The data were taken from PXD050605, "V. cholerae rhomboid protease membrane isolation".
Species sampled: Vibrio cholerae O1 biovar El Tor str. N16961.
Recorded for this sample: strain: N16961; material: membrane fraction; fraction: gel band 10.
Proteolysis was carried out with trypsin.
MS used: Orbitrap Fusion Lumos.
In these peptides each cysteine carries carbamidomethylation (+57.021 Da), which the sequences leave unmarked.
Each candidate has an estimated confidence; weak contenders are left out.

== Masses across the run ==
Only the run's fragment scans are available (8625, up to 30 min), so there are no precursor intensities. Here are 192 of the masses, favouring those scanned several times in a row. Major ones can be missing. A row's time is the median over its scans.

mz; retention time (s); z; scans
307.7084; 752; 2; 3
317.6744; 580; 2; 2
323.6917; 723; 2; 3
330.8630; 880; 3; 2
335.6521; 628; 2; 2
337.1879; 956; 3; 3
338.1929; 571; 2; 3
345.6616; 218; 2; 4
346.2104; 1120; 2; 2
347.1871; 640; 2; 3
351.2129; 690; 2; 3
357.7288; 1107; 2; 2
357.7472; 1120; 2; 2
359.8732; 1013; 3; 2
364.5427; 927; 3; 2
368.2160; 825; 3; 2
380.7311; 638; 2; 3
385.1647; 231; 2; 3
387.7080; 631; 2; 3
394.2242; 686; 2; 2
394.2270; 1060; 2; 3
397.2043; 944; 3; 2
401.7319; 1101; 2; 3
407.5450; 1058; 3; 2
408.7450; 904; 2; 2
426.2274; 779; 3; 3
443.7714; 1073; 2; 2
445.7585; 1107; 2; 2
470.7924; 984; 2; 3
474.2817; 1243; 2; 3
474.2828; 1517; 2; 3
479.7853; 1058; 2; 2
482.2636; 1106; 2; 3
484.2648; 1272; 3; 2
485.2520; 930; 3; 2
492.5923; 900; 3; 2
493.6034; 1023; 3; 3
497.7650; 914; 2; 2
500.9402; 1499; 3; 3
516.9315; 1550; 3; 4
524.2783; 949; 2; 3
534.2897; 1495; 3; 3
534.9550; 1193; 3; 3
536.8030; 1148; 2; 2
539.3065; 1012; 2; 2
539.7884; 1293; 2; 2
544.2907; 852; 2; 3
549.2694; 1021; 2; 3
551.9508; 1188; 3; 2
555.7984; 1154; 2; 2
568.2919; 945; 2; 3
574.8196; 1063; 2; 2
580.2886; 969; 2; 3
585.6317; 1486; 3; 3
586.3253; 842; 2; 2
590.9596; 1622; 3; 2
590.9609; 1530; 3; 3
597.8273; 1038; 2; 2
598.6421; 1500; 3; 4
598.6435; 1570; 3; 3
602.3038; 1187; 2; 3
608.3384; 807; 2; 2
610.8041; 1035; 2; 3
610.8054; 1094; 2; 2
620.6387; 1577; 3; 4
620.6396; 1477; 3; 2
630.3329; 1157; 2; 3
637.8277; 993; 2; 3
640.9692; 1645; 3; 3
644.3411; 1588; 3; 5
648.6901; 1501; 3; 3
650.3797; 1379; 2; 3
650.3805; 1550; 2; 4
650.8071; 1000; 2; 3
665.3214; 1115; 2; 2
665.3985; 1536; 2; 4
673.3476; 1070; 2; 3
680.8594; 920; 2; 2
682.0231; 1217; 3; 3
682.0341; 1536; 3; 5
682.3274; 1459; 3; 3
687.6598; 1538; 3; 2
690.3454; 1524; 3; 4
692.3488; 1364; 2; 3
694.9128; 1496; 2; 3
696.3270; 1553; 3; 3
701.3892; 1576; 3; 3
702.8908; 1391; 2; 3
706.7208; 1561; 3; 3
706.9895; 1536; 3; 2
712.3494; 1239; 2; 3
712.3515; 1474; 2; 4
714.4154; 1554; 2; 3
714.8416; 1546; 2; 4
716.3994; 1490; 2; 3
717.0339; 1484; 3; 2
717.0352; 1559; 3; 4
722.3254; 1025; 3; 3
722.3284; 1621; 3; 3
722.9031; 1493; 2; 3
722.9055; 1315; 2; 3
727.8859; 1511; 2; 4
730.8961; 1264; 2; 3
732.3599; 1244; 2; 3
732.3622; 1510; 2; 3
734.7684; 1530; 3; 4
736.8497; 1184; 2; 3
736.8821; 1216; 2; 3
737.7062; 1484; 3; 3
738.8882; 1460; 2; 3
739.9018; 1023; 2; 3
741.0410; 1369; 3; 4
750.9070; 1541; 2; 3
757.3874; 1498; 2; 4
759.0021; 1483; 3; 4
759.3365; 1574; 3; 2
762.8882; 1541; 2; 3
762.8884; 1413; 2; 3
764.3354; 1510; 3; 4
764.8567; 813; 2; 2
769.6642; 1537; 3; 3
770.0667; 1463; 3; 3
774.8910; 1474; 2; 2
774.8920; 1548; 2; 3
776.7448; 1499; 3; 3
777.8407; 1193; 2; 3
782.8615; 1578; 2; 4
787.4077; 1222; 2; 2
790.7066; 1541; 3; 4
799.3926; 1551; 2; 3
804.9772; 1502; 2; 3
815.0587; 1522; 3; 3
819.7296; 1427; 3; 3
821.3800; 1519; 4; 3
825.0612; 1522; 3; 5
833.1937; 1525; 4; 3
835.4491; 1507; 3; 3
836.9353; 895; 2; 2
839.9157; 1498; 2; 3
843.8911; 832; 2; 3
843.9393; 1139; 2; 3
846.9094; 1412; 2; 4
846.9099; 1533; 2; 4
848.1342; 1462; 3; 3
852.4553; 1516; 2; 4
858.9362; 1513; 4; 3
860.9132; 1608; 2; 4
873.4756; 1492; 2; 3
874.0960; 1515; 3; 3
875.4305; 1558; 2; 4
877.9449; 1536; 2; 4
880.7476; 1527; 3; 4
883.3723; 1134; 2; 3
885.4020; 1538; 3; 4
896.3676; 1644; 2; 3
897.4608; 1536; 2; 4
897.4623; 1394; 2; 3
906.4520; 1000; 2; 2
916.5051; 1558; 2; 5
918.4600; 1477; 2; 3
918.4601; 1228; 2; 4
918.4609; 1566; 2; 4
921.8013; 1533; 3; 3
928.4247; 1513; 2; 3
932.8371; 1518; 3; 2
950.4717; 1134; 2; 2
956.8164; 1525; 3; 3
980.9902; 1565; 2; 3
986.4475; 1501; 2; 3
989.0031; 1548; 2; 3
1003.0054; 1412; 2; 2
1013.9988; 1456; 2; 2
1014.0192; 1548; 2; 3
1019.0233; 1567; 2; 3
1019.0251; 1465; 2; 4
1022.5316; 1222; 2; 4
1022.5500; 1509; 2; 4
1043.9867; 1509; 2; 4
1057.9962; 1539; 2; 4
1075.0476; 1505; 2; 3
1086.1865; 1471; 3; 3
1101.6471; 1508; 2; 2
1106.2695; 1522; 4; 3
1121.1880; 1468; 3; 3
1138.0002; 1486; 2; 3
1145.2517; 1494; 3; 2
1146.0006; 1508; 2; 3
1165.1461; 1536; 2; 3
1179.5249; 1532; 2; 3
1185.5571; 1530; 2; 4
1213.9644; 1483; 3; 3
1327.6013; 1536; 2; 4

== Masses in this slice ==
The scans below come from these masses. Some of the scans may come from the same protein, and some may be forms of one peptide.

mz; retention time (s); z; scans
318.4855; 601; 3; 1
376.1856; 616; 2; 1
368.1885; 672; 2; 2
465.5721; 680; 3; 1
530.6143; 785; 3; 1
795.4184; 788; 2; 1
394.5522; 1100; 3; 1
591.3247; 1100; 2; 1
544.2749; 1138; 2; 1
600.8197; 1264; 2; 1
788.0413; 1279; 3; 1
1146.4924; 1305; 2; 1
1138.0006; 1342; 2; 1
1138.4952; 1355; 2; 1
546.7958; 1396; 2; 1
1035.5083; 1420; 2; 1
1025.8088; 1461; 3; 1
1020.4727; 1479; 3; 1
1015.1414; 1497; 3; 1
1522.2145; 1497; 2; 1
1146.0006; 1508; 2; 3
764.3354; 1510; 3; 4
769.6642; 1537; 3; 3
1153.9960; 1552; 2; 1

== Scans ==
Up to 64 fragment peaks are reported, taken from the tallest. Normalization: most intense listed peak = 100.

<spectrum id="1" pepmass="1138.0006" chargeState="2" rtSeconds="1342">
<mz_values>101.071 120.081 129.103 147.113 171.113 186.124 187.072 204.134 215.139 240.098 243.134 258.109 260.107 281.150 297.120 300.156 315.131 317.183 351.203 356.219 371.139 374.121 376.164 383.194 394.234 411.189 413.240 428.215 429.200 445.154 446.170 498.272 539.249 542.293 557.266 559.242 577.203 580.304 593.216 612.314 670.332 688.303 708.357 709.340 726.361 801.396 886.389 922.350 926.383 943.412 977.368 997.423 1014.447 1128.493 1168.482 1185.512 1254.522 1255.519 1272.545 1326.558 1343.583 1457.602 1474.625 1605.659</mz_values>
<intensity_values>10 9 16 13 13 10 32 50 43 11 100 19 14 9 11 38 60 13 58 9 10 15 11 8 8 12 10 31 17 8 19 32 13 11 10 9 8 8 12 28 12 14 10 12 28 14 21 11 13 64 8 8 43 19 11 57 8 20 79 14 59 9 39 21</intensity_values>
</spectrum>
Assignment: LEIGEQMMASGNAGCNNFFGK
Assignment confidence: secure
Protein: Heat shock protein HslJ (VC_1663, Q9KRH9)
What each peak is: [(101.071, "imm(Q)"), (120.081, "imm(F)"), (129.103, "y(1)-H2O"), (147.113, "y(1)"), (171.113, "int(IG)"), (186.124, "y(2)-H2O"), (187.072, "int(GE)"), (204.134, "y(2)"), (215.139, "a(2)"), (240.098, "int(EQ-H2O)"), (243.134, "b(2)"), (258.109, "int(EQ)"), (260.107, "int(QM)"), (297.120, "int(GEQ-H2O)"), (300.156, "int(EIG)"), (315.131, "int(GEQ)"), (351.203, "y(3)"), (356.219, "b(3)"), (376.164, "int(NNF)"), (413.240, "b(4)"), (428.215, "int(IGEQ)"), (429.200, "int(EIGE)"), (446.170, "int(GEQM)"), (498.272, "y(4)"), (612.314, "y(5)"), (726.361, "y(6)"), (886.389, "y(7)"), (926.383, "y(8)-NH3"), (943.412, "y(8)"), (997.423, "y(9)-NH3"), (1014.447, "y(9)"), (1128.493, "y(10)"), (1168.482, "y(11)-NH3"), (1185.512, "y(11)"), (1255.519, "y(12)-NH3"), (1272.545, "y(12)"), (1326.558, "y(13)-NH3"), (1343.583, "y(13)"), (1457.602, "y(14)-NH3"), (1474.625, "y(14)"), (1605.659, "y(15)")]

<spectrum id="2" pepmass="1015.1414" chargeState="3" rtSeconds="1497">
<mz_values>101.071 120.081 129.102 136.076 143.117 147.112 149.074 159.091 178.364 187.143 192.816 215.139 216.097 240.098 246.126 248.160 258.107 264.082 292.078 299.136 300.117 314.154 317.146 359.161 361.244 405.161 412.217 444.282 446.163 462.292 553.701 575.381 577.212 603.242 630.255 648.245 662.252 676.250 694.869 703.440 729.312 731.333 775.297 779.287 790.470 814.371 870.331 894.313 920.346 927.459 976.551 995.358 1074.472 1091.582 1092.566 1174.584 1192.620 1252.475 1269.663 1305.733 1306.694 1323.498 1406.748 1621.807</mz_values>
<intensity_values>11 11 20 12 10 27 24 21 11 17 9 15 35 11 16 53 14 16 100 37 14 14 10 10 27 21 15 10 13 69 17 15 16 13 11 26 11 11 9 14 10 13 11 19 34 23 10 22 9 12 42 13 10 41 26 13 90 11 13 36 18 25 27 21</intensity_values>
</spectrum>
Assignment: MCIGDAMDTEQAVSQTLTDWSQITLTK
Assignment confidence: secure
Protein: Heat shock protein HslJ (VC_1663, Q9KRH9)
What each peak is: [(101.071, "imm(Q)"), (129.102, "y(1)-H2O"), (147.112, "y(1)"), (159.091, "imm(W)"), (187.143, "int(TL-CO)"), (215.139, "int(TL)"), (216.097, "int(SQ)"), (240.098, "int(EQ-H2O)"), (248.160, "y(2)"), (258.107, "int(EQ)"), (264.082, "a(2)"), (292.078, "b(2)"), (299.136, "int(SQT-H2O)"), (317.146, "int(SQT)"), (361.244, "y(3)"), (405.161, "b(3)"), (444.282, "y(4)-H2O"), (462.292, "y(4)"), (575.381, "y(5)"), (577.212, "b(5)"), (648.245, "b(6)"), (694.869, "y(12)-H2O++"), (703.440, "y(6)"), (779.287, "b(7)"), (790.470, "y(7)"), (894.313, "b(8)"), (976.551, "y(8)"), (995.358, "b(9)"), (1091.582, "y(9)"), (1192.620, "y(10)"), (1252.475, "b(11)"), (1323.498, "b(12)"), (1406.748, "y(12)")]

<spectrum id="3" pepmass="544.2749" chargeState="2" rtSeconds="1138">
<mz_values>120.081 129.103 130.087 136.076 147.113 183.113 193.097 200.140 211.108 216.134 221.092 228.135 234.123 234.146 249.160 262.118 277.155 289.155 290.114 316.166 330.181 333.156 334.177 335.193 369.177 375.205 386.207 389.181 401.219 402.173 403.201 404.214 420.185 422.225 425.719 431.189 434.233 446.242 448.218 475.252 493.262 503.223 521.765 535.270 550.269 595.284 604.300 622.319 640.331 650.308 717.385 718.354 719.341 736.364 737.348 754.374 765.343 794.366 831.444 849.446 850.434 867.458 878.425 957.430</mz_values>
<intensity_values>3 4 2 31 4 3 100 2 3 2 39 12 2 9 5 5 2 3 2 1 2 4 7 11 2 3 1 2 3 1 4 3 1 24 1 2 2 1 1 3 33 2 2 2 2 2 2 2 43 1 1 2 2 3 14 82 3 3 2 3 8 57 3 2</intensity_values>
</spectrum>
Assignment: GYLNFASTSK
Assignment confidence: secure
Protein: Acyl protein synthase/acyl-CoA reductase RfbN (VC_0251, Q9KV99)
What each peak is: [(120.081, "imm(F)"), (129.103, "y(1)-H2O"), (130.087, "y(1)-NH3"), (136.076, "imm(Y)"), (147.113, "y(1)"), (193.097, "a(2)"), (200.140, "int(LN-CO)"), (216.134, "y(2)-H2O"), (221.092, "b(2)"), (228.135, "int(LN)"), (234.123, "int(NF-CO)"), (234.146, "y(2)"), (249.160, "int(YL-CO)"), (262.118, "int(NF)"), (277.155, "int(YL)"), (316.166, "b(3)-H2O"), (333.156, "int(NFA)"), (334.177, "b(3)"), (335.193, "y(3)"), (369.177, "y(7)-NH3++"), (375.205, "int(LNF)"), (404.214, "y(4)-H2O"), (420.185, "int(NFAS)"), (422.225, "y(4)"), (425.719, "y(8)-NH3++"), (431.189, "b(4)-NH3"), (434.233, "y(8)++"), (446.242, "int(LNFA)"), (448.218, "b(4)"), (475.252, "y(5)-H2O"), (493.262, "y(5)"), (535.270, "parent-H2O++"), (595.284, "b(5)"), (622.319, "y(6)-H2O"), (640.331, "y(6)"), (736.364, "y(7)-H2O"), (737.348, "y(7)-NH3"), (754.374, "y(7)"), (849.446, "y(8)-H2O"), (850.434, "y(8)-NH3"), (867.458, "y(8)")]

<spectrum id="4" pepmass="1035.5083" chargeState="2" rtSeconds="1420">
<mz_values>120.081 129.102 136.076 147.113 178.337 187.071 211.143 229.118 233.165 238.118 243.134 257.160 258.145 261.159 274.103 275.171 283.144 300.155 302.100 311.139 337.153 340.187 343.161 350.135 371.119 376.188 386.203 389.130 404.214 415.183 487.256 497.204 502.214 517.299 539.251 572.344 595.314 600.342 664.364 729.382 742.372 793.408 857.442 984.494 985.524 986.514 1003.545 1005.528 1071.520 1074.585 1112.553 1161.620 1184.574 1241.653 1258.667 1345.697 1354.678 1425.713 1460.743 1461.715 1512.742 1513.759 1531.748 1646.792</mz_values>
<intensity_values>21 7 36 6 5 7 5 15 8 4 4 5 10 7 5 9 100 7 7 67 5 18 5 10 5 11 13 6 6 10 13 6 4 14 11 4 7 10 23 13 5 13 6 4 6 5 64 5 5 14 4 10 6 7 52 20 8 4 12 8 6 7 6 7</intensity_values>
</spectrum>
Assignment: YFIDADSPSAPLEFLEQK
Assignment confidence: secure
Protein: Acyl protein synthase/acyl-CoA reductase RfbN (VC_0251, Q9KV99)
What each peak is: [(120.081, "imm(F)"), (129.102, "y(1)-H2O"), (136.076, "imm(Y)"), (147.113, "y(1)"), (187.071, "int(DA)"), (211.143, "int(PL)"), (229.118, "int(ID)"), (233.165, "int(FI-CO)"), (243.134, "int(LE)"), (257.160, "y(2)-H2O"), (258.145, "y(2)-NH3"), (261.159, "int(FI)"), (274.103, "int(ADS)"), (275.171, "y(2)"), (283.144, "a(2)"), (300.155, "int(IDA)"), (302.100, "int(DAD)"), (311.139, "b(2)"), (340.187, "int(PLE)"), (343.161, "int(SPSA)"), (376.188, "int(FID)"), (386.203, "y(3)-H2O"), (389.130, "int(DADS)"), (404.214, "y(3)"), (415.183, "int(IDAD)"), (487.256, "int(PLEF)"), (517.299, "y(4)"), (539.251, "b(4)"), (600.342, "int(PLEFL)"), (664.364, "y(5)"), (729.382, "int(PLEFLE)"), (793.408, "y(6)"), (985.524, "y(8)-H2O"), (986.514, "y(8)-NH3"), (1003.545, "y(8)"), (1074.585, "y(9)"), (1161.620, "y(10)"), (1241.653, "y(11)-NH3"), (1258.667, "y(11)"), (1345.697, "y(12)"), (1513.759, "y(14)-H2O"), (1531.748, "y(14)"), (1646.792, "y(15)")]

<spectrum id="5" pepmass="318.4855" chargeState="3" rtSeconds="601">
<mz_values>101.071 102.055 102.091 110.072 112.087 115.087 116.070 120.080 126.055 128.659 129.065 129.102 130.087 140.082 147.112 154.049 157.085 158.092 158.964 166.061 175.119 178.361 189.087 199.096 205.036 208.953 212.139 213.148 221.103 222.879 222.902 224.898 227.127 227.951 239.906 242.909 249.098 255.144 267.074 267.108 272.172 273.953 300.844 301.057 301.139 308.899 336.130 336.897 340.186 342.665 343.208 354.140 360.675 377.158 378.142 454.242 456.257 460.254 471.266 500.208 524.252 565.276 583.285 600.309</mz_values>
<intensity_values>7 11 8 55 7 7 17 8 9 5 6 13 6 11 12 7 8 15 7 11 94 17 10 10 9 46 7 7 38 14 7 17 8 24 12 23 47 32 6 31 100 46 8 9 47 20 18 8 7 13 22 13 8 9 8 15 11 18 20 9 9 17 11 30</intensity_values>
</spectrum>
Assignment: SEHEQAPR
Assignment confidence: secure
Protein: Heat shock protein HslJ (VC_1663, Q9KRH9)
What each peak is: [(101.071, "imm(Q)"), (102.055, "imm(E)"), (110.072, "imm(H)"), (112.087, "imm(R-NH3)"), (158.092, "y(1)-NH3"), (175.119, "y(1)"), (189.087, "a(2)"), (255.144, "y(2)-NH3"), (272.172, "y(2)"), (336.130, "b(3)-H2O"), (343.208, "y(3)"), (354.140, "b(3)"), (360.675, "y(6)-NH3++"), (454.242, "y(4)-NH3"), (471.266, "y(4)"), (583.285, "y(5)-NH3"), (600.309, "y(5)")]

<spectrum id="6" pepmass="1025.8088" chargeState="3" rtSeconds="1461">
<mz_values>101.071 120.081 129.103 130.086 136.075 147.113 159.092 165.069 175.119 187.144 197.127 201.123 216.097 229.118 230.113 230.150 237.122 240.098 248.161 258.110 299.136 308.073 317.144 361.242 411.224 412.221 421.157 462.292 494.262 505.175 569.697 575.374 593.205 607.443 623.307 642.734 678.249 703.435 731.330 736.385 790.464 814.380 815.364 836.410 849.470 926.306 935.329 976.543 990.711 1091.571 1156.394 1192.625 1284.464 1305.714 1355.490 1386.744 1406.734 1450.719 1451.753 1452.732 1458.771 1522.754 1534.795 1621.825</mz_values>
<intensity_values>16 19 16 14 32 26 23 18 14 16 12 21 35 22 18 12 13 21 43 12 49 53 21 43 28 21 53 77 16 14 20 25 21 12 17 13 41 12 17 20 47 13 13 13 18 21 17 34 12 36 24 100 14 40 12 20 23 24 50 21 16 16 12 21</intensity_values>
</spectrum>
Compared with scan 2, this peptide measures about 32.00 Da heavier. Recurring here: that scan's y(4), y(5), y(6), y(7), y(8), y(9), y(10) and y(12). Shifted by that mass: that scan's b(8) to 926.306, b(11) to 1284.464, b(12) to 1355.490.
Assignment: M(ox)CIGDAM(ox)DTEQAVSQTLTDWSQITLTK
Assignment confidence: probable
Protein: Heat shock protein HslJ (VC_1663, Q9KRH9)
What each peak is: [(101.071, "imm(Q)"), (129.103, "y(1)-H2O"), (130.086, "y(1)-NH3"), (147.113, "y(1)"), (159.092, "imm(W)"), (216.097, "int(SQ)"), (230.113, "int(QT)"), (230.150, "y(2)-H2O"), (240.098, "int(EQ-H2O)"), (248.161, "y(2)"), (258.110, "int(EQ)"), (299.136, "int(SQT-H2O)"), (308.073, "b(2)"), (317.144, "int(SQT)"), (361.242, "y(3)"), (421.157, "b(3)"), (462.292, "y(4)"), (575.374, "y(5)"), (593.205, "b(5)"), (703.435, "y(6)"), (790.464, "y(7)"), (926.306, "b(8)"), (976.543, "y(8)"), (1091.571, "y(9)"), (1156.394, "b(10)"), (1192.625, "y(10)"), (1284.464, "b(11)"), (1305.714, "y(11)"), (1355.490, "b(12)"), (1406.734, "y(12)"), (1534.795, "y(13)"), (1621.825, "y(14)")]

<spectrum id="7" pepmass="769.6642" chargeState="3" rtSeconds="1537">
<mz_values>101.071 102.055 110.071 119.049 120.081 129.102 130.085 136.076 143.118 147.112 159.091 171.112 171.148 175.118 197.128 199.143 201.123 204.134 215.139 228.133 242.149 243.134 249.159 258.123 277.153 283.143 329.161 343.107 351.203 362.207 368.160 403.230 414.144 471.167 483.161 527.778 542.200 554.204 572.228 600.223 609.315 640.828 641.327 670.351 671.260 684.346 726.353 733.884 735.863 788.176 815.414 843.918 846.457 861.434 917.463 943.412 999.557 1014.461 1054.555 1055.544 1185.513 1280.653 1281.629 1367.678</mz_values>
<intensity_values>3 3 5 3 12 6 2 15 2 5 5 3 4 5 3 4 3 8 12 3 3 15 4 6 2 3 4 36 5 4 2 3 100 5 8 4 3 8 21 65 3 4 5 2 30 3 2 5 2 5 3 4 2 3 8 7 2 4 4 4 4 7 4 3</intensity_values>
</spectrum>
Relative to scan 1, the neutral mass is about 31.98 Da heavier. Recurring here: that scan's b(2), y(1), y(2), y(3), y(6), y(8), y(9) and y(11).
Assignment: LEIGEQM(ox)M(ox)ASGNAGCNNFFGK
Assignment confidence: probable
Protein: Heat shock protein HslJ (VC_1663, Q9KRH9)
What each peak is: [(101.071, "imm(Q)"), (102.055, "imm(E)"), (120.081, "imm(F)"), (129.102, "y(1)-H2O"), (130.085, "y(1)-NH3"), (147.112, "y(1)"), (204.134, "y(2)"), (215.139, "a(2)"), (243.134, "b(2)"), (351.203, "y(3)"), (670.351, "b(6)"), (726.353, "y(6)"), (943.412, "y(8)"), (1014.461, "y(9)"), (1185.513, "y(11)")]

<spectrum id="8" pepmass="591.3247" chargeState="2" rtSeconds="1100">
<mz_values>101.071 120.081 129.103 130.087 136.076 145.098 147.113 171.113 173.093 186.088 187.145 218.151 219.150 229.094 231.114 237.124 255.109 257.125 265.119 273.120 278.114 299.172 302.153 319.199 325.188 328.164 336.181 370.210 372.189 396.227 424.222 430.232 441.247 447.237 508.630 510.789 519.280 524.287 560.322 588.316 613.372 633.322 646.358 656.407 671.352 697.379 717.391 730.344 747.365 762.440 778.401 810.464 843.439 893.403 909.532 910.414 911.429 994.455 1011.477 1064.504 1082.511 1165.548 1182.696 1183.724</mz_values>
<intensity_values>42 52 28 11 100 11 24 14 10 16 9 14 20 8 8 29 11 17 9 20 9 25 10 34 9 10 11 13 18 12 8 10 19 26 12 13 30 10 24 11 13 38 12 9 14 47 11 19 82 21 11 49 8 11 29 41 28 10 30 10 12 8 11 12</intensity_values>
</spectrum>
Assignment: GSQVIHIGGWK
Assignment confidence: secure
Protein: Acyl protein synthase/acyl-CoA reductase RfbN (VC_0251, Q9KV99)
What each peak is: [(101.071, "imm(Q)"), (129.103, "y(1)-H2O"), (130.087, "y(1)-NH3"), (147.113, "y(1)"), (255.109, "b(3)-H2O"), (273.120, "b(3)"), (372.189, "b(4)"), (447.237, "y(4)"), (510.789, "y(9)-NH3++"), (560.322, "y(5)"), (697.379, "y(6)"), (810.464, "y(7)"), (909.532, "y(8)")]
Apparently also in the isolation window: LGQAAFTATYNNAETAK [z=3] - b(2) 171.113, y(2) 218.151, b(3) 299.172, y(3) 319.199, b(4) 370.210, b(5) 441.247, y(5) 519.280, b(6) 588.316, y(6) 633.322, y(7) 747.365, y(9) 1011.477, y(10) 1082.511

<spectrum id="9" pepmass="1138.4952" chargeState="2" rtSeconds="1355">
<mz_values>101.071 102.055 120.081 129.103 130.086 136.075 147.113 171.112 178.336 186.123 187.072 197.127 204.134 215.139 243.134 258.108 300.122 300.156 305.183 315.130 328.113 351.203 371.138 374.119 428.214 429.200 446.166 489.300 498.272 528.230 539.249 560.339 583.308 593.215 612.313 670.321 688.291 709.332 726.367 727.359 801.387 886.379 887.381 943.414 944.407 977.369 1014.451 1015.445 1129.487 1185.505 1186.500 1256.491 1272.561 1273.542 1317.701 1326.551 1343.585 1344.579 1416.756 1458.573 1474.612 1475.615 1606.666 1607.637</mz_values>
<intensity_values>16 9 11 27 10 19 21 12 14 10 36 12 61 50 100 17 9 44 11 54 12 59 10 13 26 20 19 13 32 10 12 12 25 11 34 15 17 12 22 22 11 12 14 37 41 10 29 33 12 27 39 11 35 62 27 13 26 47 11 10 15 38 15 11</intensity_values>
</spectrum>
Against scan 1, the neutral mass is about 0.99 Da heavier. The peaks in common include scan 1's y(2), y(3), y(4), y(5), y(6), y(7), y(8) and y(9). Shifted by that mass: scan 1's y(10) to 1129.487, y(11) to 1186.500, y(12) to 1273.542, y(13) to 1344.579, y(14) to 1475.615.
Assignment: LEIGEQMMASGN(deam)AGCNNFFGK
Assignment confidence: probable
Protein: Heat shock protein HslJ (VC_1663, Q9KRH9)
What each peak is: [(101.071, "imm(Q)"), (102.055, "imm(E)"), (120.081, "imm(F)"), (129.103, "y(1)-H2O"), (130.086, "y(1)-NH3"), (147.113, "y(1)"), (171.112, "int(IG)"), (186.123, "y(2)-H2O"), (187.072, "int(GE)"), (204.134, "y(2)"), (215.139, "a(2)"), (243.134, "b(2)"), (258.108, "int(EQ)"), (300.156, "int(EIG)"), (315.130, "int(GEQ)"), (351.203, "y(3)"), (428.214, "int(IGEQ)"), (429.200, "int(EIGE)"), (498.272, "y(4)"), (612.313, "y(5)"), (709.332, "y(6)-NH3"), (726.367, "y(6)"), (801.387, "b(7)"), (886.379, "y(7)"), (943.414, "y(8)"), (1014.451, "y(9)"), (1129.487, "y(10)"), (1186.500, "y(11)"), (1256.491, "y(12)-NH3"), (1273.542, "y(12)"), (1326.551, "y(13)-H2O"), (1344.579, "y(13)"), (1458.573, "y(14)-NH3"), (1475.615, "y(14)"), (1606.666, "y(15)")]

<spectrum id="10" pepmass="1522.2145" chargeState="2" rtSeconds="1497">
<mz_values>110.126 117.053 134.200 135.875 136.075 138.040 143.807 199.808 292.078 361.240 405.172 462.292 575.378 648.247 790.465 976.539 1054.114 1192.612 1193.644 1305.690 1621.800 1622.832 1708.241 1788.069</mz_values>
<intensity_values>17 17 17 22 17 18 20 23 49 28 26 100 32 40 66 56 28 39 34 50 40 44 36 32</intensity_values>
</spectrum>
The same neutral mass as scan 2, in a different charge state and at about the same time. Shared peaks include that scan's b(2), b(6), y(3), y(4), y(5), y(7), y(8) and y(10).
Assignment: MCIGDAMDTEQAVSQTLTDWSQITLTK
Assignment confidence: probable
Protein: Heat shock protein HslJ (VC_1663, Q9KRH9)
What each peak is: [(292.078, "b(2)"), (361.240, "y(3)"), (462.292, "y(4)"), (575.378, "y(5)"), (648.247, "b(6)"), (790.465, "y(7)"), (976.539, "y(8)"), (1192.612, "y(10)"), (1305.690, "y(11)")]

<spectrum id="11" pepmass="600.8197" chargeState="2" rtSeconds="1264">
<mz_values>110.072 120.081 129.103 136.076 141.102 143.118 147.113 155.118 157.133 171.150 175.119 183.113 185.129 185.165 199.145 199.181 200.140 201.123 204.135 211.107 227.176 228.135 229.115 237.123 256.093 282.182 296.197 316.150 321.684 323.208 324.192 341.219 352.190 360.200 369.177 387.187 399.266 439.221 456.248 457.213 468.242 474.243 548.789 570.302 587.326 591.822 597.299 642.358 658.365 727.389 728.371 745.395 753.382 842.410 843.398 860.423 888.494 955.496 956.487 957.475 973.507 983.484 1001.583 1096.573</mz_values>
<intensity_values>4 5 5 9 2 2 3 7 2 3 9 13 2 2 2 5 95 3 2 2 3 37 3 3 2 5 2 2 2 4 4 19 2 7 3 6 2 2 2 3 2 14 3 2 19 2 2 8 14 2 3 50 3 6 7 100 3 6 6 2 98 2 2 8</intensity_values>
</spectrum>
Assignment: NLLDSALNGQR
Assignment confidence: secure
Protein: Acyl protein synthase/acyl-CoA reductase RfbN (VC_0251, Q9KV99)
What each peak is: [(157.133, "int(AL-CO)"), (175.119, "y(1)"), (185.129, "int(AL)"), (199.181, "int(LL-CO)"), (200.140, "a(2)"), (211.107, "b(2)-NH3"), (227.176, "int(LL)"), (228.135, "b(2)"), (316.150, "int(LDS)"), (323.208, "b(3)-H2O"), (324.192, "b(3)-NH3"), (341.219, "b(3)"), (360.200, "y(3)"), (387.187, "int(LDSA)"), (439.221, "b(4)-NH3"), (456.248, "b(4)"), (457.213, "y(4)-NH3"), (474.243, "y(4)"), (570.302, "y(5)-NH3"), (587.326, "y(5)"), (658.365, "y(6)"), (728.371, "y(7)-NH3"), (745.395, "y(7)"), (842.410, "y(8)-H2O"), (843.398, "y(8)-NH3"), (860.423, "y(8)"), (955.496, "y(9)-H2O"), (956.487, "y(9)-NH3"), (973.507, "y(9)")]

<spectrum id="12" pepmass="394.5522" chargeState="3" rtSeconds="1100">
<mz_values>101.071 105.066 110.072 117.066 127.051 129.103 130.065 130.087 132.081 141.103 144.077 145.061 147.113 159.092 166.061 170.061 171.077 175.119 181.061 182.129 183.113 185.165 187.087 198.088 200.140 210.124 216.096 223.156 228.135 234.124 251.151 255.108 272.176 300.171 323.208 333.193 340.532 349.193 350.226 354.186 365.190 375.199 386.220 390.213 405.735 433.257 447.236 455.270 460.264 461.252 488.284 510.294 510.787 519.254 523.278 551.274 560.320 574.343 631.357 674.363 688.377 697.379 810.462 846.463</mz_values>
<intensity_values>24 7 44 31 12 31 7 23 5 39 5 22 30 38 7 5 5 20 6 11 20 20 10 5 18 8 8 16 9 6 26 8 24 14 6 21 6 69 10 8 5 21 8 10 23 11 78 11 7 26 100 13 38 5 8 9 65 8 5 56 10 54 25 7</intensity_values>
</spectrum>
Same neutral mass as scan 8, in a different charge state and at about the same time. Shared peaks include that scan's y(1), y(4), y(5), y(6) and y(7).
Assignment: GSQVIHIGGWK
Assignment confidence: secure
Protein: Acyl protein synthase/acyl-CoA reductase RfbN (VC_0251, Q9KV99)
What each peak is: [(101.071, "imm(Q)"), (110.072, "imm(H)"), (117.066, "a(2)"), (127.051, "b(2)-H2O"), (129.103, "y(1)-H2O"), (130.087, "y(1)-NH3"), (145.061, "b(2)"), (147.113, "y(1)"), (159.092, "imm(W)"), (198.088, "int(SQ-H2O)"), (200.140, "int(QV-CO)"), (216.096, "int(SQ)"), (223.156, "int(IH-CO)"), (228.135, "int(QV)"), (251.151, "int(IH)"), (255.108, "b(3)-H2O"), (333.193, "y(2)"), (349.193, "y(6)++"), (390.213, "y(3)"), (405.735, "y(7)++"), (447.236, "y(4)"), (455.270, "y(8)++"), (510.787, "y(9)-NH3++"), (560.320, "y(5)"), (697.379, "y(6)"), (810.462, "y(7)")]

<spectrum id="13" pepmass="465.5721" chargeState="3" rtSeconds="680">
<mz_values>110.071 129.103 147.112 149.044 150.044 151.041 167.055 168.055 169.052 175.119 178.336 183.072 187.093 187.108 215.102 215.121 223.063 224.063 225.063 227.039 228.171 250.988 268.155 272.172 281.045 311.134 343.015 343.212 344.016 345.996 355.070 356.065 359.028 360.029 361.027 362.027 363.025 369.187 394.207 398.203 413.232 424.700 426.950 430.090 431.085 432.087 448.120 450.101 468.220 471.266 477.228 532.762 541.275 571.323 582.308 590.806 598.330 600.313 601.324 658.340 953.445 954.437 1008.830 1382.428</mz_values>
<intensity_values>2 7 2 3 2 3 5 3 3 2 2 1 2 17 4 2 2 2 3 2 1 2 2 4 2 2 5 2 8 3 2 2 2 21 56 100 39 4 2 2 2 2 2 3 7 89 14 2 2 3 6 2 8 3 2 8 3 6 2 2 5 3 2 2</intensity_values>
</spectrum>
Compared with scan 5, the neutral mass is about 441.26 Da heavier. The peaks in common include that scan's y(1), y(2), y(3), y(4) and y(5).
Assignment: DVVKSEHEQAPR
Assignment confidence: secure
Protein: Heat shock protein HslJ (VC_1663, Q9KRH9)
What each peak is: [(110.071, "imm(H)"), (175.119, "y(1)"), (187.108, "a(2)"), (215.102, "b(2)"), (272.172, "y(2)"), (343.212, "y(3)"), (369.187, "y(6)++"), (394.207, "y(10)+++"), (398.203, "b(7)++"), (424.700, "y(7)-H2O++"), (468.220, "y(8)-H2O++"), (471.266, "y(4)"), (477.228, "y(8)++"), (532.762, "y(9)-NH3++"), (541.275, "y(9)++"), (582.308, "y(5)-H2O"), (590.806, "y(10)++"), (600.313, "y(5)"), (658.340, "b(6)"), (953.445, "y(8)")]

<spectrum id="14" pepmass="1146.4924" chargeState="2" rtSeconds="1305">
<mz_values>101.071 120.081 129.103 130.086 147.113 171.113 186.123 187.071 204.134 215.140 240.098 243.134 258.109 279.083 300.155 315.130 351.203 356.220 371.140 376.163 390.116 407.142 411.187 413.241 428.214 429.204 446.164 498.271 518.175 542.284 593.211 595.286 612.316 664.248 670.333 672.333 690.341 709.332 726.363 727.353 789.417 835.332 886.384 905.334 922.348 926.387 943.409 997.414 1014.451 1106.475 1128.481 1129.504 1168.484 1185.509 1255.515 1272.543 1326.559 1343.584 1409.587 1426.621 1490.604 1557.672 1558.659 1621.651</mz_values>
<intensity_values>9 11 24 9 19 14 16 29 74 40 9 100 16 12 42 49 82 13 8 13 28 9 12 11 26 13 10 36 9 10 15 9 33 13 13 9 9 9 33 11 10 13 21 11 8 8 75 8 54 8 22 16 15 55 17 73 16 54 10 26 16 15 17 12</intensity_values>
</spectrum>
Assignment: LEIGEQMM(ox)ASGNAGCNNFFGK picked at isotope +1
Assignment confidence: probable
Protein: Heat shock protein HslJ (VC_1663, Q9KRH9)
What each peak is: [(101.071, "imm(Q)"), (120.081, "imm(F)"), (129.103, "y(1)-H2O"), (130.086, "y(1)-NH3"), (147.113, "y(1)"), (171.113, "int(IG)"), (186.123, "y(2)-H2O"), (187.071, "int(GE)"), (204.134, "y(2)"), (215.140, "a(2)"), (240.098, "int(EQ-H2O)"), (243.134, "b(2)"), (258.109, "int(EQ)"), (279.083, "int(MM(ox))"), (300.155, "int(EIG)"), (315.130, "int(GEQ)"), (351.203, "y(3)"), (356.220, "b(3)"), (376.163, "int(NNF)"), (407.142, "int(QMM(ox))"), (413.241, "b(4)"), (428.214, "int(IGEQ)"), (498.271, "y(4)"), (542.284, "b(5)"), (595.286, "y(5)-NH3"), (612.316, "y(5)"), (670.333, "b(6)"), (709.332, "y(6)-NH3"), (726.363, "y(6)"), (886.384, "y(7)"), (926.387, "y(8)-NH3"), (943.409, "y(8)"), (997.414, "y(9)-NH3"), (1014.451, "y(9)"), (1106.475, "b(10)"), (1128.481, "y(10)"), (1168.484, "y(11)-NH3"), (1185.509, "y(11)"), (1255.515, "y(12)-NH3"), (1272.543, "y(12)"), (1326.559, "y(13)-NH3"), (1343.584, "y(13)"), (1426.621, "y(14)-CH4SO"), (1490.604, "y(14)"), (1621.651, "y(15)")]

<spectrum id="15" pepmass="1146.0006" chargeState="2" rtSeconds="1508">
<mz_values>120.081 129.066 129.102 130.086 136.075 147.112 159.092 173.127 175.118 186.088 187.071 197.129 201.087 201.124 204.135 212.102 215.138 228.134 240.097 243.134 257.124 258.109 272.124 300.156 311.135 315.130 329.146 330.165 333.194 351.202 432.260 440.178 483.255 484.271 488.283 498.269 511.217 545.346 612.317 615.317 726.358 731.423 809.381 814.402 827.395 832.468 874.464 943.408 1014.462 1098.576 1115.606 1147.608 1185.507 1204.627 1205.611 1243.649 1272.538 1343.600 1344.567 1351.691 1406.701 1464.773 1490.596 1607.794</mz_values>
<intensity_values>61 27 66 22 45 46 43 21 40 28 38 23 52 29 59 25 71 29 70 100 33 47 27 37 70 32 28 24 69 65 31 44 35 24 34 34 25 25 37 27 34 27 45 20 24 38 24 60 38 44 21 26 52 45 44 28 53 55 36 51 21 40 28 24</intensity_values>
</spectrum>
Against scan 7, this peptide measures about 15.98 Da lighter. Recurring here: scan 7's b(2), y(1), y(2), y(3), y(6), y(8) and y(11).
Assignment: LEIGEQMM(ox)ASGNAGCNNFFGK
Assignment confidence: probable
Other possibilities: LEIGEQM(ox)MASGNAGCNNFFGK [outside chance]
The peaks do not settle the modification site.
Protein: Heat shock protein HslJ (VC_1663, Q9KRH9)
What each peak is, assuming the first: [(120.081, "imm(F)"), (129.102, "y(1)-H2O"), (130.086, "y(1)-NH3"), (147.112, "y(1)"), (204.135, "y(2)"), (215.138, "a(2)"), (243.134, "b(2)"), (300.156, "int(EIG)"), (315.130, "int(GEQ)"), (351.202, "y(3)"), (498.269, "y(4)"), (612.317, "y(5)"), (726.358, "y(6)"), (943.408, "y(8)"), (1185.507, "y(11)"), (1272.538, "y(12)"), (1490.596, "y(14)")]
Apparently also in the isolation window: EQAEAGQLLFGTVDTWLVWK [z=2] - b(2) 258.109, b(3) 329.146, y(2) 333.194, y(3) 432.260, y(4) 545.346, y(5) 731.423, y(6) 832.468, y(9) 1147.608, y(10) 1204.627

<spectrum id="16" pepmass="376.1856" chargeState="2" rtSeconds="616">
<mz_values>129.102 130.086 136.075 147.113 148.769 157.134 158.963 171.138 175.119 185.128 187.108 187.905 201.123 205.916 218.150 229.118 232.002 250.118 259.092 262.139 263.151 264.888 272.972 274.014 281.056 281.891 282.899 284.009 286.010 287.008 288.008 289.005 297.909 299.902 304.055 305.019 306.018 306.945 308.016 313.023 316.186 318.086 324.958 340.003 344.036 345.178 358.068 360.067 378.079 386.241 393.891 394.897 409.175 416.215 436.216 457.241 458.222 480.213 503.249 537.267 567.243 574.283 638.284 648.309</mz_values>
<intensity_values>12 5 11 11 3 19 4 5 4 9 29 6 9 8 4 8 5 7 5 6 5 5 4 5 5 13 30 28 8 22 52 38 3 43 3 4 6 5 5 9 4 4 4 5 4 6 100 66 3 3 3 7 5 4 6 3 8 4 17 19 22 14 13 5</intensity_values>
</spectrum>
Assignment: LASAM(ox)DK
Assignment confidence: probable
Protein: Acyl protein synthase/acyl-CoA reductase RfbN (VC_0251, Q9KV99)
What each peak is: [(129.102, "y(1)-H2O"), (130.086, "y(1)-NH3"), (147.113, "y(1)"), (157.134, "a(2)"), (185.128, "b(2)"), (262.139, "y(2)"), (345.178, "y(3)-CH4SO"), (409.175, "y(3)"), (416.215, "y(4)-CH4SO"), (480.213, "y(4)"), (503.249, "y(5)-CH4SO"), (567.243, "y(5)"), (574.283, "y(6)-CH4SO"), (638.284, "y(6)")]

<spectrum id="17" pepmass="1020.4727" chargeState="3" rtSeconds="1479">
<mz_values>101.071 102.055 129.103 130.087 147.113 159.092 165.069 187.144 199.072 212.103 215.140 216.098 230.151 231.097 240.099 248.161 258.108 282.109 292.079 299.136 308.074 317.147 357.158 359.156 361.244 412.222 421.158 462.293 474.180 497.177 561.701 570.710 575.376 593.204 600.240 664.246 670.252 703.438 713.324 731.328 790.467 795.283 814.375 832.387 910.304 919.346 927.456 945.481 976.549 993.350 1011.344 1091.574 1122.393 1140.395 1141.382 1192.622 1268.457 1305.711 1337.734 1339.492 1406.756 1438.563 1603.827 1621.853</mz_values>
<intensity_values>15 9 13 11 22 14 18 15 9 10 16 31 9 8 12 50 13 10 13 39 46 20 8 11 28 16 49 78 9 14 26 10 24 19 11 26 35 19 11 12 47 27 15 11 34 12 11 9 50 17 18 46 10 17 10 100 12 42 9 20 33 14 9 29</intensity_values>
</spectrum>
Compared with scan 6, the neutral mass is about 16.01 Da lighter. The peaks in common include scan 6's y(6), y(7), y(8), y(9), y(10), y(11), y(12) and y(14). Moved by the same mass: scan 6's b(8) to 910.304, b(10) to 1140.395, b(11) to 1268.457, b(12) to 1339.492.
Assignment: M(ox)CIGDAMDTEQAVSQTLTDWSQITLTK
Assignment confidence: secure
Protein: Heat shock protein HslJ (VC_1663, Q9KRH9)
What each peak is: [(101.071, "imm(Q)"), (102.055, "imm(E)"), (129.103, "y(1)-H2O"), (130.087, "y(1)-NH3"), (147.113, "y(1)"), (159.092, "imm(W)"), (187.144, "int(TL-CO)"), (215.140, "int(TL)"), (216.098, "int(SQ)"), (230.151, "y(2)-H2O"), (231.097, "int(TE)"), (240.099, "int(EQ-H2O)"), (248.161, "y(2)"), (258.108, "int(EQ)"), (299.136, "int(SQT-H2O)"), (308.074, "b(2)"), (317.147, "int(SQT)"), (357.158, "b(3)-CH4SO"), (359.156, "int(TEQ)"), (361.244, "y(3)"), (421.158, "b(3)"), (462.293, "y(4)"), (474.180, "int(DTEQ)"), (575.376, "y(5)"), (593.204, "b(5)"), (664.246, "b(6)"), (703.438, "y(6)"), (790.467, "y(7)"), (795.283, "b(7)"), (910.304, "b(8)"), (976.549, "y(8)"), (993.350, "b(9)-H2O"), (1091.574, "y(9)"), (1122.393, "b(10)-H2O"), (1140.395, "b(10)"), (1192.622, "y(10)"), (1268.457, "b(11)"), (1305.711, "y(11)"), (1339.492, "b(12)"), (1406.756, "y(12)"), (1438.563, "b(13)"), (1603.827, "y(14)-H2O"), (1621.853, "y(14)")]

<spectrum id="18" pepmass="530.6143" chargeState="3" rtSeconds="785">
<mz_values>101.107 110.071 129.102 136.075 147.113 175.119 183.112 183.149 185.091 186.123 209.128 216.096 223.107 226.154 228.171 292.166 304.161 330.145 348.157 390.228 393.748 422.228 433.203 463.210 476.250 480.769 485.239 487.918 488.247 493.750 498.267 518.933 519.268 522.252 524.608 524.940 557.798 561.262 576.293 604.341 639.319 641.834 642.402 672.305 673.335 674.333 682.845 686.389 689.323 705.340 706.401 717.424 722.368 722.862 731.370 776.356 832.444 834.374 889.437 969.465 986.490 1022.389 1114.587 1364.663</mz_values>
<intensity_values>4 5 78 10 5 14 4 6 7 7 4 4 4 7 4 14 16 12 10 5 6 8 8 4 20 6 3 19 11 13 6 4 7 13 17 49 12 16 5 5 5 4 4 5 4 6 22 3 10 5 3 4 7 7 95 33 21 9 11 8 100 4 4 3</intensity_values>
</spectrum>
Assignment: KPSYKPLSQQEER
Assignment confidence: secure
Protein: Acyl protein synthase/acyl-CoA reductase RfbN (VC_0251, Q9KV99)
What each peak is: [(101.107, "a(1)"), (136.075, "imm(Y)"), (175.119, "y(1)"), (185.091, "int(PS)"), (209.128, "b(2)-NH3"), (216.096, "int(SQ)"), (226.154, "b(2)"), (292.166, "int(YK)"), (304.161, "y(2)"), (330.145, "int(PSY-H2O)"), (348.157, "int(PSY)"), (433.203, "y(3)"), (476.250, "b(4)"), (485.239, "y(8)-NH3++"), (487.918, "y(12)+++"), (493.750, "y(8)++"), (524.608, "parent-H2O+++"), (524.940, "parent-NH3+++"), (557.798, "y(9)++"), (561.262, "y(4)"), (604.341, "b(5)"), (639.319, "y(10)++"), (674.333, "y(11)-NH3++"), (682.845, "y(11)++"), (686.389, "int(PSYKPL)"), (689.323, "y(5)"), (722.368, "y(12)-H2O++"), (722.862, "y(12)-NH3++"), (731.370, "y(12)++"), (776.356, "y(6)"), (889.437, "y(7)"), (969.465, "y(8)-NH3"), (986.490, "y(8)"), (1114.587, "y(9)"), (1364.663, "y(11)")]

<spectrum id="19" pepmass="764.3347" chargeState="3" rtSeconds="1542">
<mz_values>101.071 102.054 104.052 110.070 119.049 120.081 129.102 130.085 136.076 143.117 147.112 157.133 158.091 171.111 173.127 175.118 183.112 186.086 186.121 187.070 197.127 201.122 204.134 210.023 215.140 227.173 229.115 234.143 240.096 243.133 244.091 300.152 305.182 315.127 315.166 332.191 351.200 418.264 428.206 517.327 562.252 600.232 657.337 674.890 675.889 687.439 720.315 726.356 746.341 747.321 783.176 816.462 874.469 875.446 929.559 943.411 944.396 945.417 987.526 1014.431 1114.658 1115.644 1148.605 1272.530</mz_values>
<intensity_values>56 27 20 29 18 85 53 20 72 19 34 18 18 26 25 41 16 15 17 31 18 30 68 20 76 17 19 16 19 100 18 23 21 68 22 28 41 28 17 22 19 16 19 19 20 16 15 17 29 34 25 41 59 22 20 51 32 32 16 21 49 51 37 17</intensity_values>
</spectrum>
Assignment: LEIGEQMM(ox)ASGNAGCNNFFGK
Assignment confidence: uncertain
Other possibilities: LEIGEQM(ox)MASGNAGCNNFFGK [uncertain]
The peaks do not settle the modification site.
Protein: Heat shock protein HslJ (VC_1663, Q9KRH9)
What each peak is, assuming the first: [(101.071, "imm(Q)"), (102.054, "imm(E)"), (104.052, "imm(M)"), (120.081, "imm(F)"), (129.102, "y(1)-H2O"), (130.085, "y(1)-NH3"), (147.112, "y(1)"), (186.121, "y(2)-H2O"), (204.134, "y(2)"), (215.140, "a(2)"), (243.133, "b(2)"), (300.152, "int(EIG)"), (315.127, "int(GEQ)"), (351.200, "y(3)"), (726.356, "y(6)"), (943.411, "y(8)"), (1014.431, "y(9)"), (1272.530, "y(12)")]

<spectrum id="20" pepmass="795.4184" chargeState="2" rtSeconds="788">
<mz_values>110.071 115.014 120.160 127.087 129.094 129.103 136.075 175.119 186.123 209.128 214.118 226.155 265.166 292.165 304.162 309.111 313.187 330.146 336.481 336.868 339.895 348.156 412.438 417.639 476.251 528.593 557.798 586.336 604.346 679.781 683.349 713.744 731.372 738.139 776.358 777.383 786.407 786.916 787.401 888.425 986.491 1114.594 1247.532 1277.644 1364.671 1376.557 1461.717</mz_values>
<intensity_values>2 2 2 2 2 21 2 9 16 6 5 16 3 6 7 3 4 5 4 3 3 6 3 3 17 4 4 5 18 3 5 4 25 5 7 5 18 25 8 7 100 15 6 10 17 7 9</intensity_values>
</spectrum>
The same neutral mass as scan 18, at another charge and at about the same time. Recurring here: that scan's y(1), y(2), y(6), y(8), y(9), y(9)++, y(11) and y(12)++.
Assignment: KPSYKPLSQQEER
Assignment confidence: secure
Protein: Acyl protein synthase/acyl-CoA reductase RfbN (VC_0251, Q9KV99)
What each peak is: [(136.075, "imm(Y)"), (175.119, "y(1)"), (209.128, "b(2)-NH3"), (226.155, "b(2)"), (292.165, "int(YK)"), (304.162, "y(2)"), (313.187, "b(3)"), (330.146, "int(PSY-H2O)"), (348.156, "int(PSY)"), (476.251, "b(4)"), (557.798, "y(9)++"), (586.336, "b(5)-H2O"), (604.346, "b(5)"), (731.372, "y(12)++"), (776.358, "y(6)"), (786.407, "parent-H2O++"), (986.491, "y(8)"), (1114.594, "y(9)"), (1277.644, "y(10)"), (1364.671, "y(11)")]

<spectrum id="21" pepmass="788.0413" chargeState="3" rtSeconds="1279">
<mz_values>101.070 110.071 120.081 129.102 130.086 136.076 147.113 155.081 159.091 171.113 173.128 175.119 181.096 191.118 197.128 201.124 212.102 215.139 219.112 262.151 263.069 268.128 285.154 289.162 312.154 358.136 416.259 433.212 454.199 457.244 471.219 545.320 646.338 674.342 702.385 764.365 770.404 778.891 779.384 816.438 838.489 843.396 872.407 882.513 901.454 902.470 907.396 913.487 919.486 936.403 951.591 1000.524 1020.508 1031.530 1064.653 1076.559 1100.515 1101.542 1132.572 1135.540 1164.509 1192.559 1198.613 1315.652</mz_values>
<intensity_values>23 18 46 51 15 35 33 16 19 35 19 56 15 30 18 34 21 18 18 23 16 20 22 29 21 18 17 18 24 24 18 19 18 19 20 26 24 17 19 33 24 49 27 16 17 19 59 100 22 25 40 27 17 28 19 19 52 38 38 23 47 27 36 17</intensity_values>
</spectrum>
Assignment: RPFCIM(ox)DIDPTSPNATNLGAR
Assignment confidence: probable
Protein: Acyl protein synthase/acyl-CoA reductase RfbN (VC_0251, Q9KV99)
What each peak is: [(120.081, "imm(F)"), (175.119, "y(1)"), (285.154, "int(NLG)"), (416.259, "y(4)"), (457.244, "y(9)++"), (674.342, "b(5)"), (702.385, "y(7)"), (816.438, "y(8)"), (872.407, "b(7)-CH4SO"), (901.454, "y(17)++"), (913.487, "y(9)"), (936.403, "b(7)"), (1000.524, "y(10)"), (1100.515, "b(9)-CH4SO"), (1164.509, "b(9)"), (1198.613, "y(12)")]

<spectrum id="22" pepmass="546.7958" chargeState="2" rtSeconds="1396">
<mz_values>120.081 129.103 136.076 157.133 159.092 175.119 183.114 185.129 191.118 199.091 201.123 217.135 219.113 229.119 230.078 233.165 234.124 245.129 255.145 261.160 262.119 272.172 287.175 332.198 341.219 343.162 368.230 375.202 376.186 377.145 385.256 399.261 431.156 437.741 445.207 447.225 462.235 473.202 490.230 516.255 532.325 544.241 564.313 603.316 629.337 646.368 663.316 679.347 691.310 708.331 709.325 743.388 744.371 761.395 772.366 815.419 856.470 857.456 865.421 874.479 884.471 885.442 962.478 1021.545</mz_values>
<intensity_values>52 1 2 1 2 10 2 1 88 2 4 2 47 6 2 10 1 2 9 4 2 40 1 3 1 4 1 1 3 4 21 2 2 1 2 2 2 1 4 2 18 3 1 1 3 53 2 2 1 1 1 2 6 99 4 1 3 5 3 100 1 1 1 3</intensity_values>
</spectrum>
Assignment: AFLDNFLPR
Assignment confidence: secure
Protein: Acyl protein synthase/acyl-CoA reductase RfbN (VC_0251, Q9KV99)
What each peak is: [(120.081, "imm(F)"), (175.119, "y(1)"), (191.118, "a(2)"), (201.123, "int(LD-CO)"), (219.113, "b(2)"), (229.119, "int(LD)"), (230.078, "int(DN)"), (233.165, "int(FL-CO)"), (234.124, "int(NF-CO)"), (255.145, "y(2)-NH3"), (261.160, "int(FL)"), (262.119, "int(NF)"), (272.172, "y(2)"), (332.198, "b(3)"), (343.162, "int(LDN)"), (368.230, "y(3)-NH3"), (375.202, "int(NFL)"), (376.186, "int(FLD)"), (377.145, "int(DNF)"), (385.256, "y(3)"), (437.741, "y(7)++"), (447.225, "b(4)"), (490.230, "int(FLDN)"), (532.325, "y(4)"), (544.241, "b(5)-NH3"), (629.337, "y(5)-NH3"), (646.368, "y(5)"), (691.310, "b(6)-NH3"), (708.331, "b(6)"), (743.388, "y(6)-H2O"), (744.371, "y(6)-NH3"), (761.395, "y(6)"), (856.470, "y(7)-H2O"), (857.456, "y(7)-NH3"), (874.479, "y(7)"), (1021.545, "y(8)")]

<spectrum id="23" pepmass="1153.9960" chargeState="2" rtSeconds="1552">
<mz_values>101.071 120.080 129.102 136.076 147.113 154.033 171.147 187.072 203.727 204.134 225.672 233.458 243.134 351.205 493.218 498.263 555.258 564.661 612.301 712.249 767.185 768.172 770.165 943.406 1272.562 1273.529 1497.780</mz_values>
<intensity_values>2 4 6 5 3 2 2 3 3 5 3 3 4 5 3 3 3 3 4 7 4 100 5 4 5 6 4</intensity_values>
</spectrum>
The same neutral mass as scan 7, in a different charge state and at about the same time. Recurring here: that scan's b(2), y(1), y(2), y(3) and y(8).
Assignment: LEIGEQM(ox)M(ox)ASGNAGCNNFFGK
Assignment confidence: probable
Protein: Heat shock protein HslJ (VC_1663, Q9KRH9)
What each peak is: [(101.071, "imm(Q)"), (120.080, "imm(F)"), (129.102, "y(1)-H2O"), (147.113, "y(1)"), (204.134, "y(2)"), (243.134, "b(2)"), (351.205, "y(3)"), (498.263, "y(4)"), (943.406, "y(8)"), (1272.562, "y(12)")]

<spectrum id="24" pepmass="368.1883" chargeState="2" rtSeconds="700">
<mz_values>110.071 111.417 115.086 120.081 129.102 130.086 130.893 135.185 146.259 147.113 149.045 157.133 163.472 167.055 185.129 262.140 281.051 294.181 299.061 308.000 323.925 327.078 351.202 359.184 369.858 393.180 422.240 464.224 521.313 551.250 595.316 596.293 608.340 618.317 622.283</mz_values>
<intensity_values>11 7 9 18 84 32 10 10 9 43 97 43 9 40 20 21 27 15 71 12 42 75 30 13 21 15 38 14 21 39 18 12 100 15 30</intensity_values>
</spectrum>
Compared with scan 16, the neutral mass is about 15.99 Da lighter. Shared peaks include that scan's b(2), y(1) and y(2). Moved by the same mass: that scan's y(3) to 393.180, y(4) to 464.224, y(5) to 551.250, y(6) to 622.283.
Assignment: LASAMDK
Assignment confidence: secure
Protein: Acyl protein synthase/acyl-CoA reductase RfbN (VC_0251, Q9KV99)
What each peak is: [(129.102, "y(1)-H2O"), (130.086, "y(1)-NH3"), (147.113, "y(1)"), (157.133, "a(2)"), (185.129, "b(2)"), (262.140, "y(2)"), (359.184, "parent-H2O++"), (393.180, "y(3)"), (464.224, "y(4)"), (551.250, "y(5)"), (622.283, "y(6)")]

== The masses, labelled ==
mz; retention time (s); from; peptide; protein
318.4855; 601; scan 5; SEHEQAPR; Heat shock protein HslJ (Q9KRH9)
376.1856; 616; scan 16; LASAM(ox)DK; Acyl protein synthase/acyl-CoA reductase RfbN (Q9KV99)
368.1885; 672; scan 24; LASAMDK; Acyl protein synthase/acyl-CoA reductase RfbN (Q9KV99)
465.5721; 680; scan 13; DVVKSEHEQAPR; Heat shock protein HslJ (Q9KRH9)
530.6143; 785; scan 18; KPSYKPLSQQEER; Acyl protein synthase/acyl-CoA reductase RfbN (Q9KV99)
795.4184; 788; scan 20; KPSYKPLSQQEER; Acyl protein synthase/acyl-CoA reductase RfbN (Q9KV99)
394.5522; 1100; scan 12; GSQVIHIGGWK; Acyl protein synthase/acyl-CoA reductase RfbN (Q9KV99)
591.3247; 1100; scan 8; GSQVIHIGGWK; Acyl protein synthase/acyl-CoA reductase RfbN (Q9KV99)
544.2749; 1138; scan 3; GYLNFASTSK; Acyl protein synthase/acyl-CoA reductase RfbN (Q9KV99)
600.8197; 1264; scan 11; NLLDSALNGQR; Acyl protein synthase/acyl-CoA reductase RfbN (Q9KV99)
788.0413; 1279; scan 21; RPFCIM(ox)DIDPTSPNATNLGAR; Acyl protein synthase/acyl-CoA reductase RfbN (Q9KV99)
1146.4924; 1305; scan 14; LEIGEQMM(ox)ASGNAGCNNFFGK picked at isotope +1; Heat shock protein HslJ (Q9KRH9)
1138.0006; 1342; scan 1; LEIGEQMMASGNAGCNNFFGK; Heat shock protein HslJ (Q9KRH9)
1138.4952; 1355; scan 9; LEIGEQMMASGN(deam)AGCNNFFGK; Heat shock protein HslJ (Q9KRH9)
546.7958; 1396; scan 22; AFLDNFLPR; Acyl protein synthase/acyl-CoA reductase RfbN (Q9KV99)
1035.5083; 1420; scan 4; YFIDADSPSAPLEFLEQK; Acyl protein synthase/acyl-CoA reductase RfbN (Q9KV99)
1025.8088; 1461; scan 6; M(ox)CIGDAM(ox)DTEQAVSQTLTDWSQITLTK; Heat shock protein HslJ (Q9KRH9)
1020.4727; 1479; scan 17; M(ox)CIGDAMDTEQAVSQTLTDWSQITLTK; Heat shock protein HslJ (Q9KRH9)
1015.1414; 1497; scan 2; MCIGDAMDTEQAVSQTLTDWSQITLTK; Heat shock protein HslJ (Q9KRH9)
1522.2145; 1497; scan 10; MCIGDAMDTEQAVSQTLTDWSQITLTK; Heat shock protein HslJ (Q9KRH9)
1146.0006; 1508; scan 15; LEIGEQMM(ox)ASGNAGCNNFFGK (site uncertain); Heat shock protein HslJ (Q9KRH9)
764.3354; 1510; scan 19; LEIGEQMM(ox)ASGNAGCNNFFGK (site uncertain); Heat shock protein HslJ (Q9KRH9)
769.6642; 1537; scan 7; LEIGEQM(ox)M(ox)ASGNAGCNNFFGK; Heat shock protein HslJ (Q9KRH9)
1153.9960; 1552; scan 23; LEIGEQM(ox)M(ox)ASGNAGCNNFFGK; Heat shock protein HslJ (Q9KRH9)

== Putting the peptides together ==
- Scans 1, 2, 5, 6, 7, 9, 10, 13, 14, 15, 17, 19 and 23: 4 peptides of Heat shock protein HslJ (VC_1663, Q9KRH9). These scans cover residues 49-81 and 100-126 of its 147 residues.
- Scans 3, 4, 8, 11, 12, 16, 18, 20, 21, 22 and 24: 8 peptides of Acyl protein synthase/acyl-CoA reductase RfbN (VC_0251, Q9KV99). These scans cover residues 133-153, 159-186, 229-239, 377-389, 470-489 and 683-689 of its 825 residues.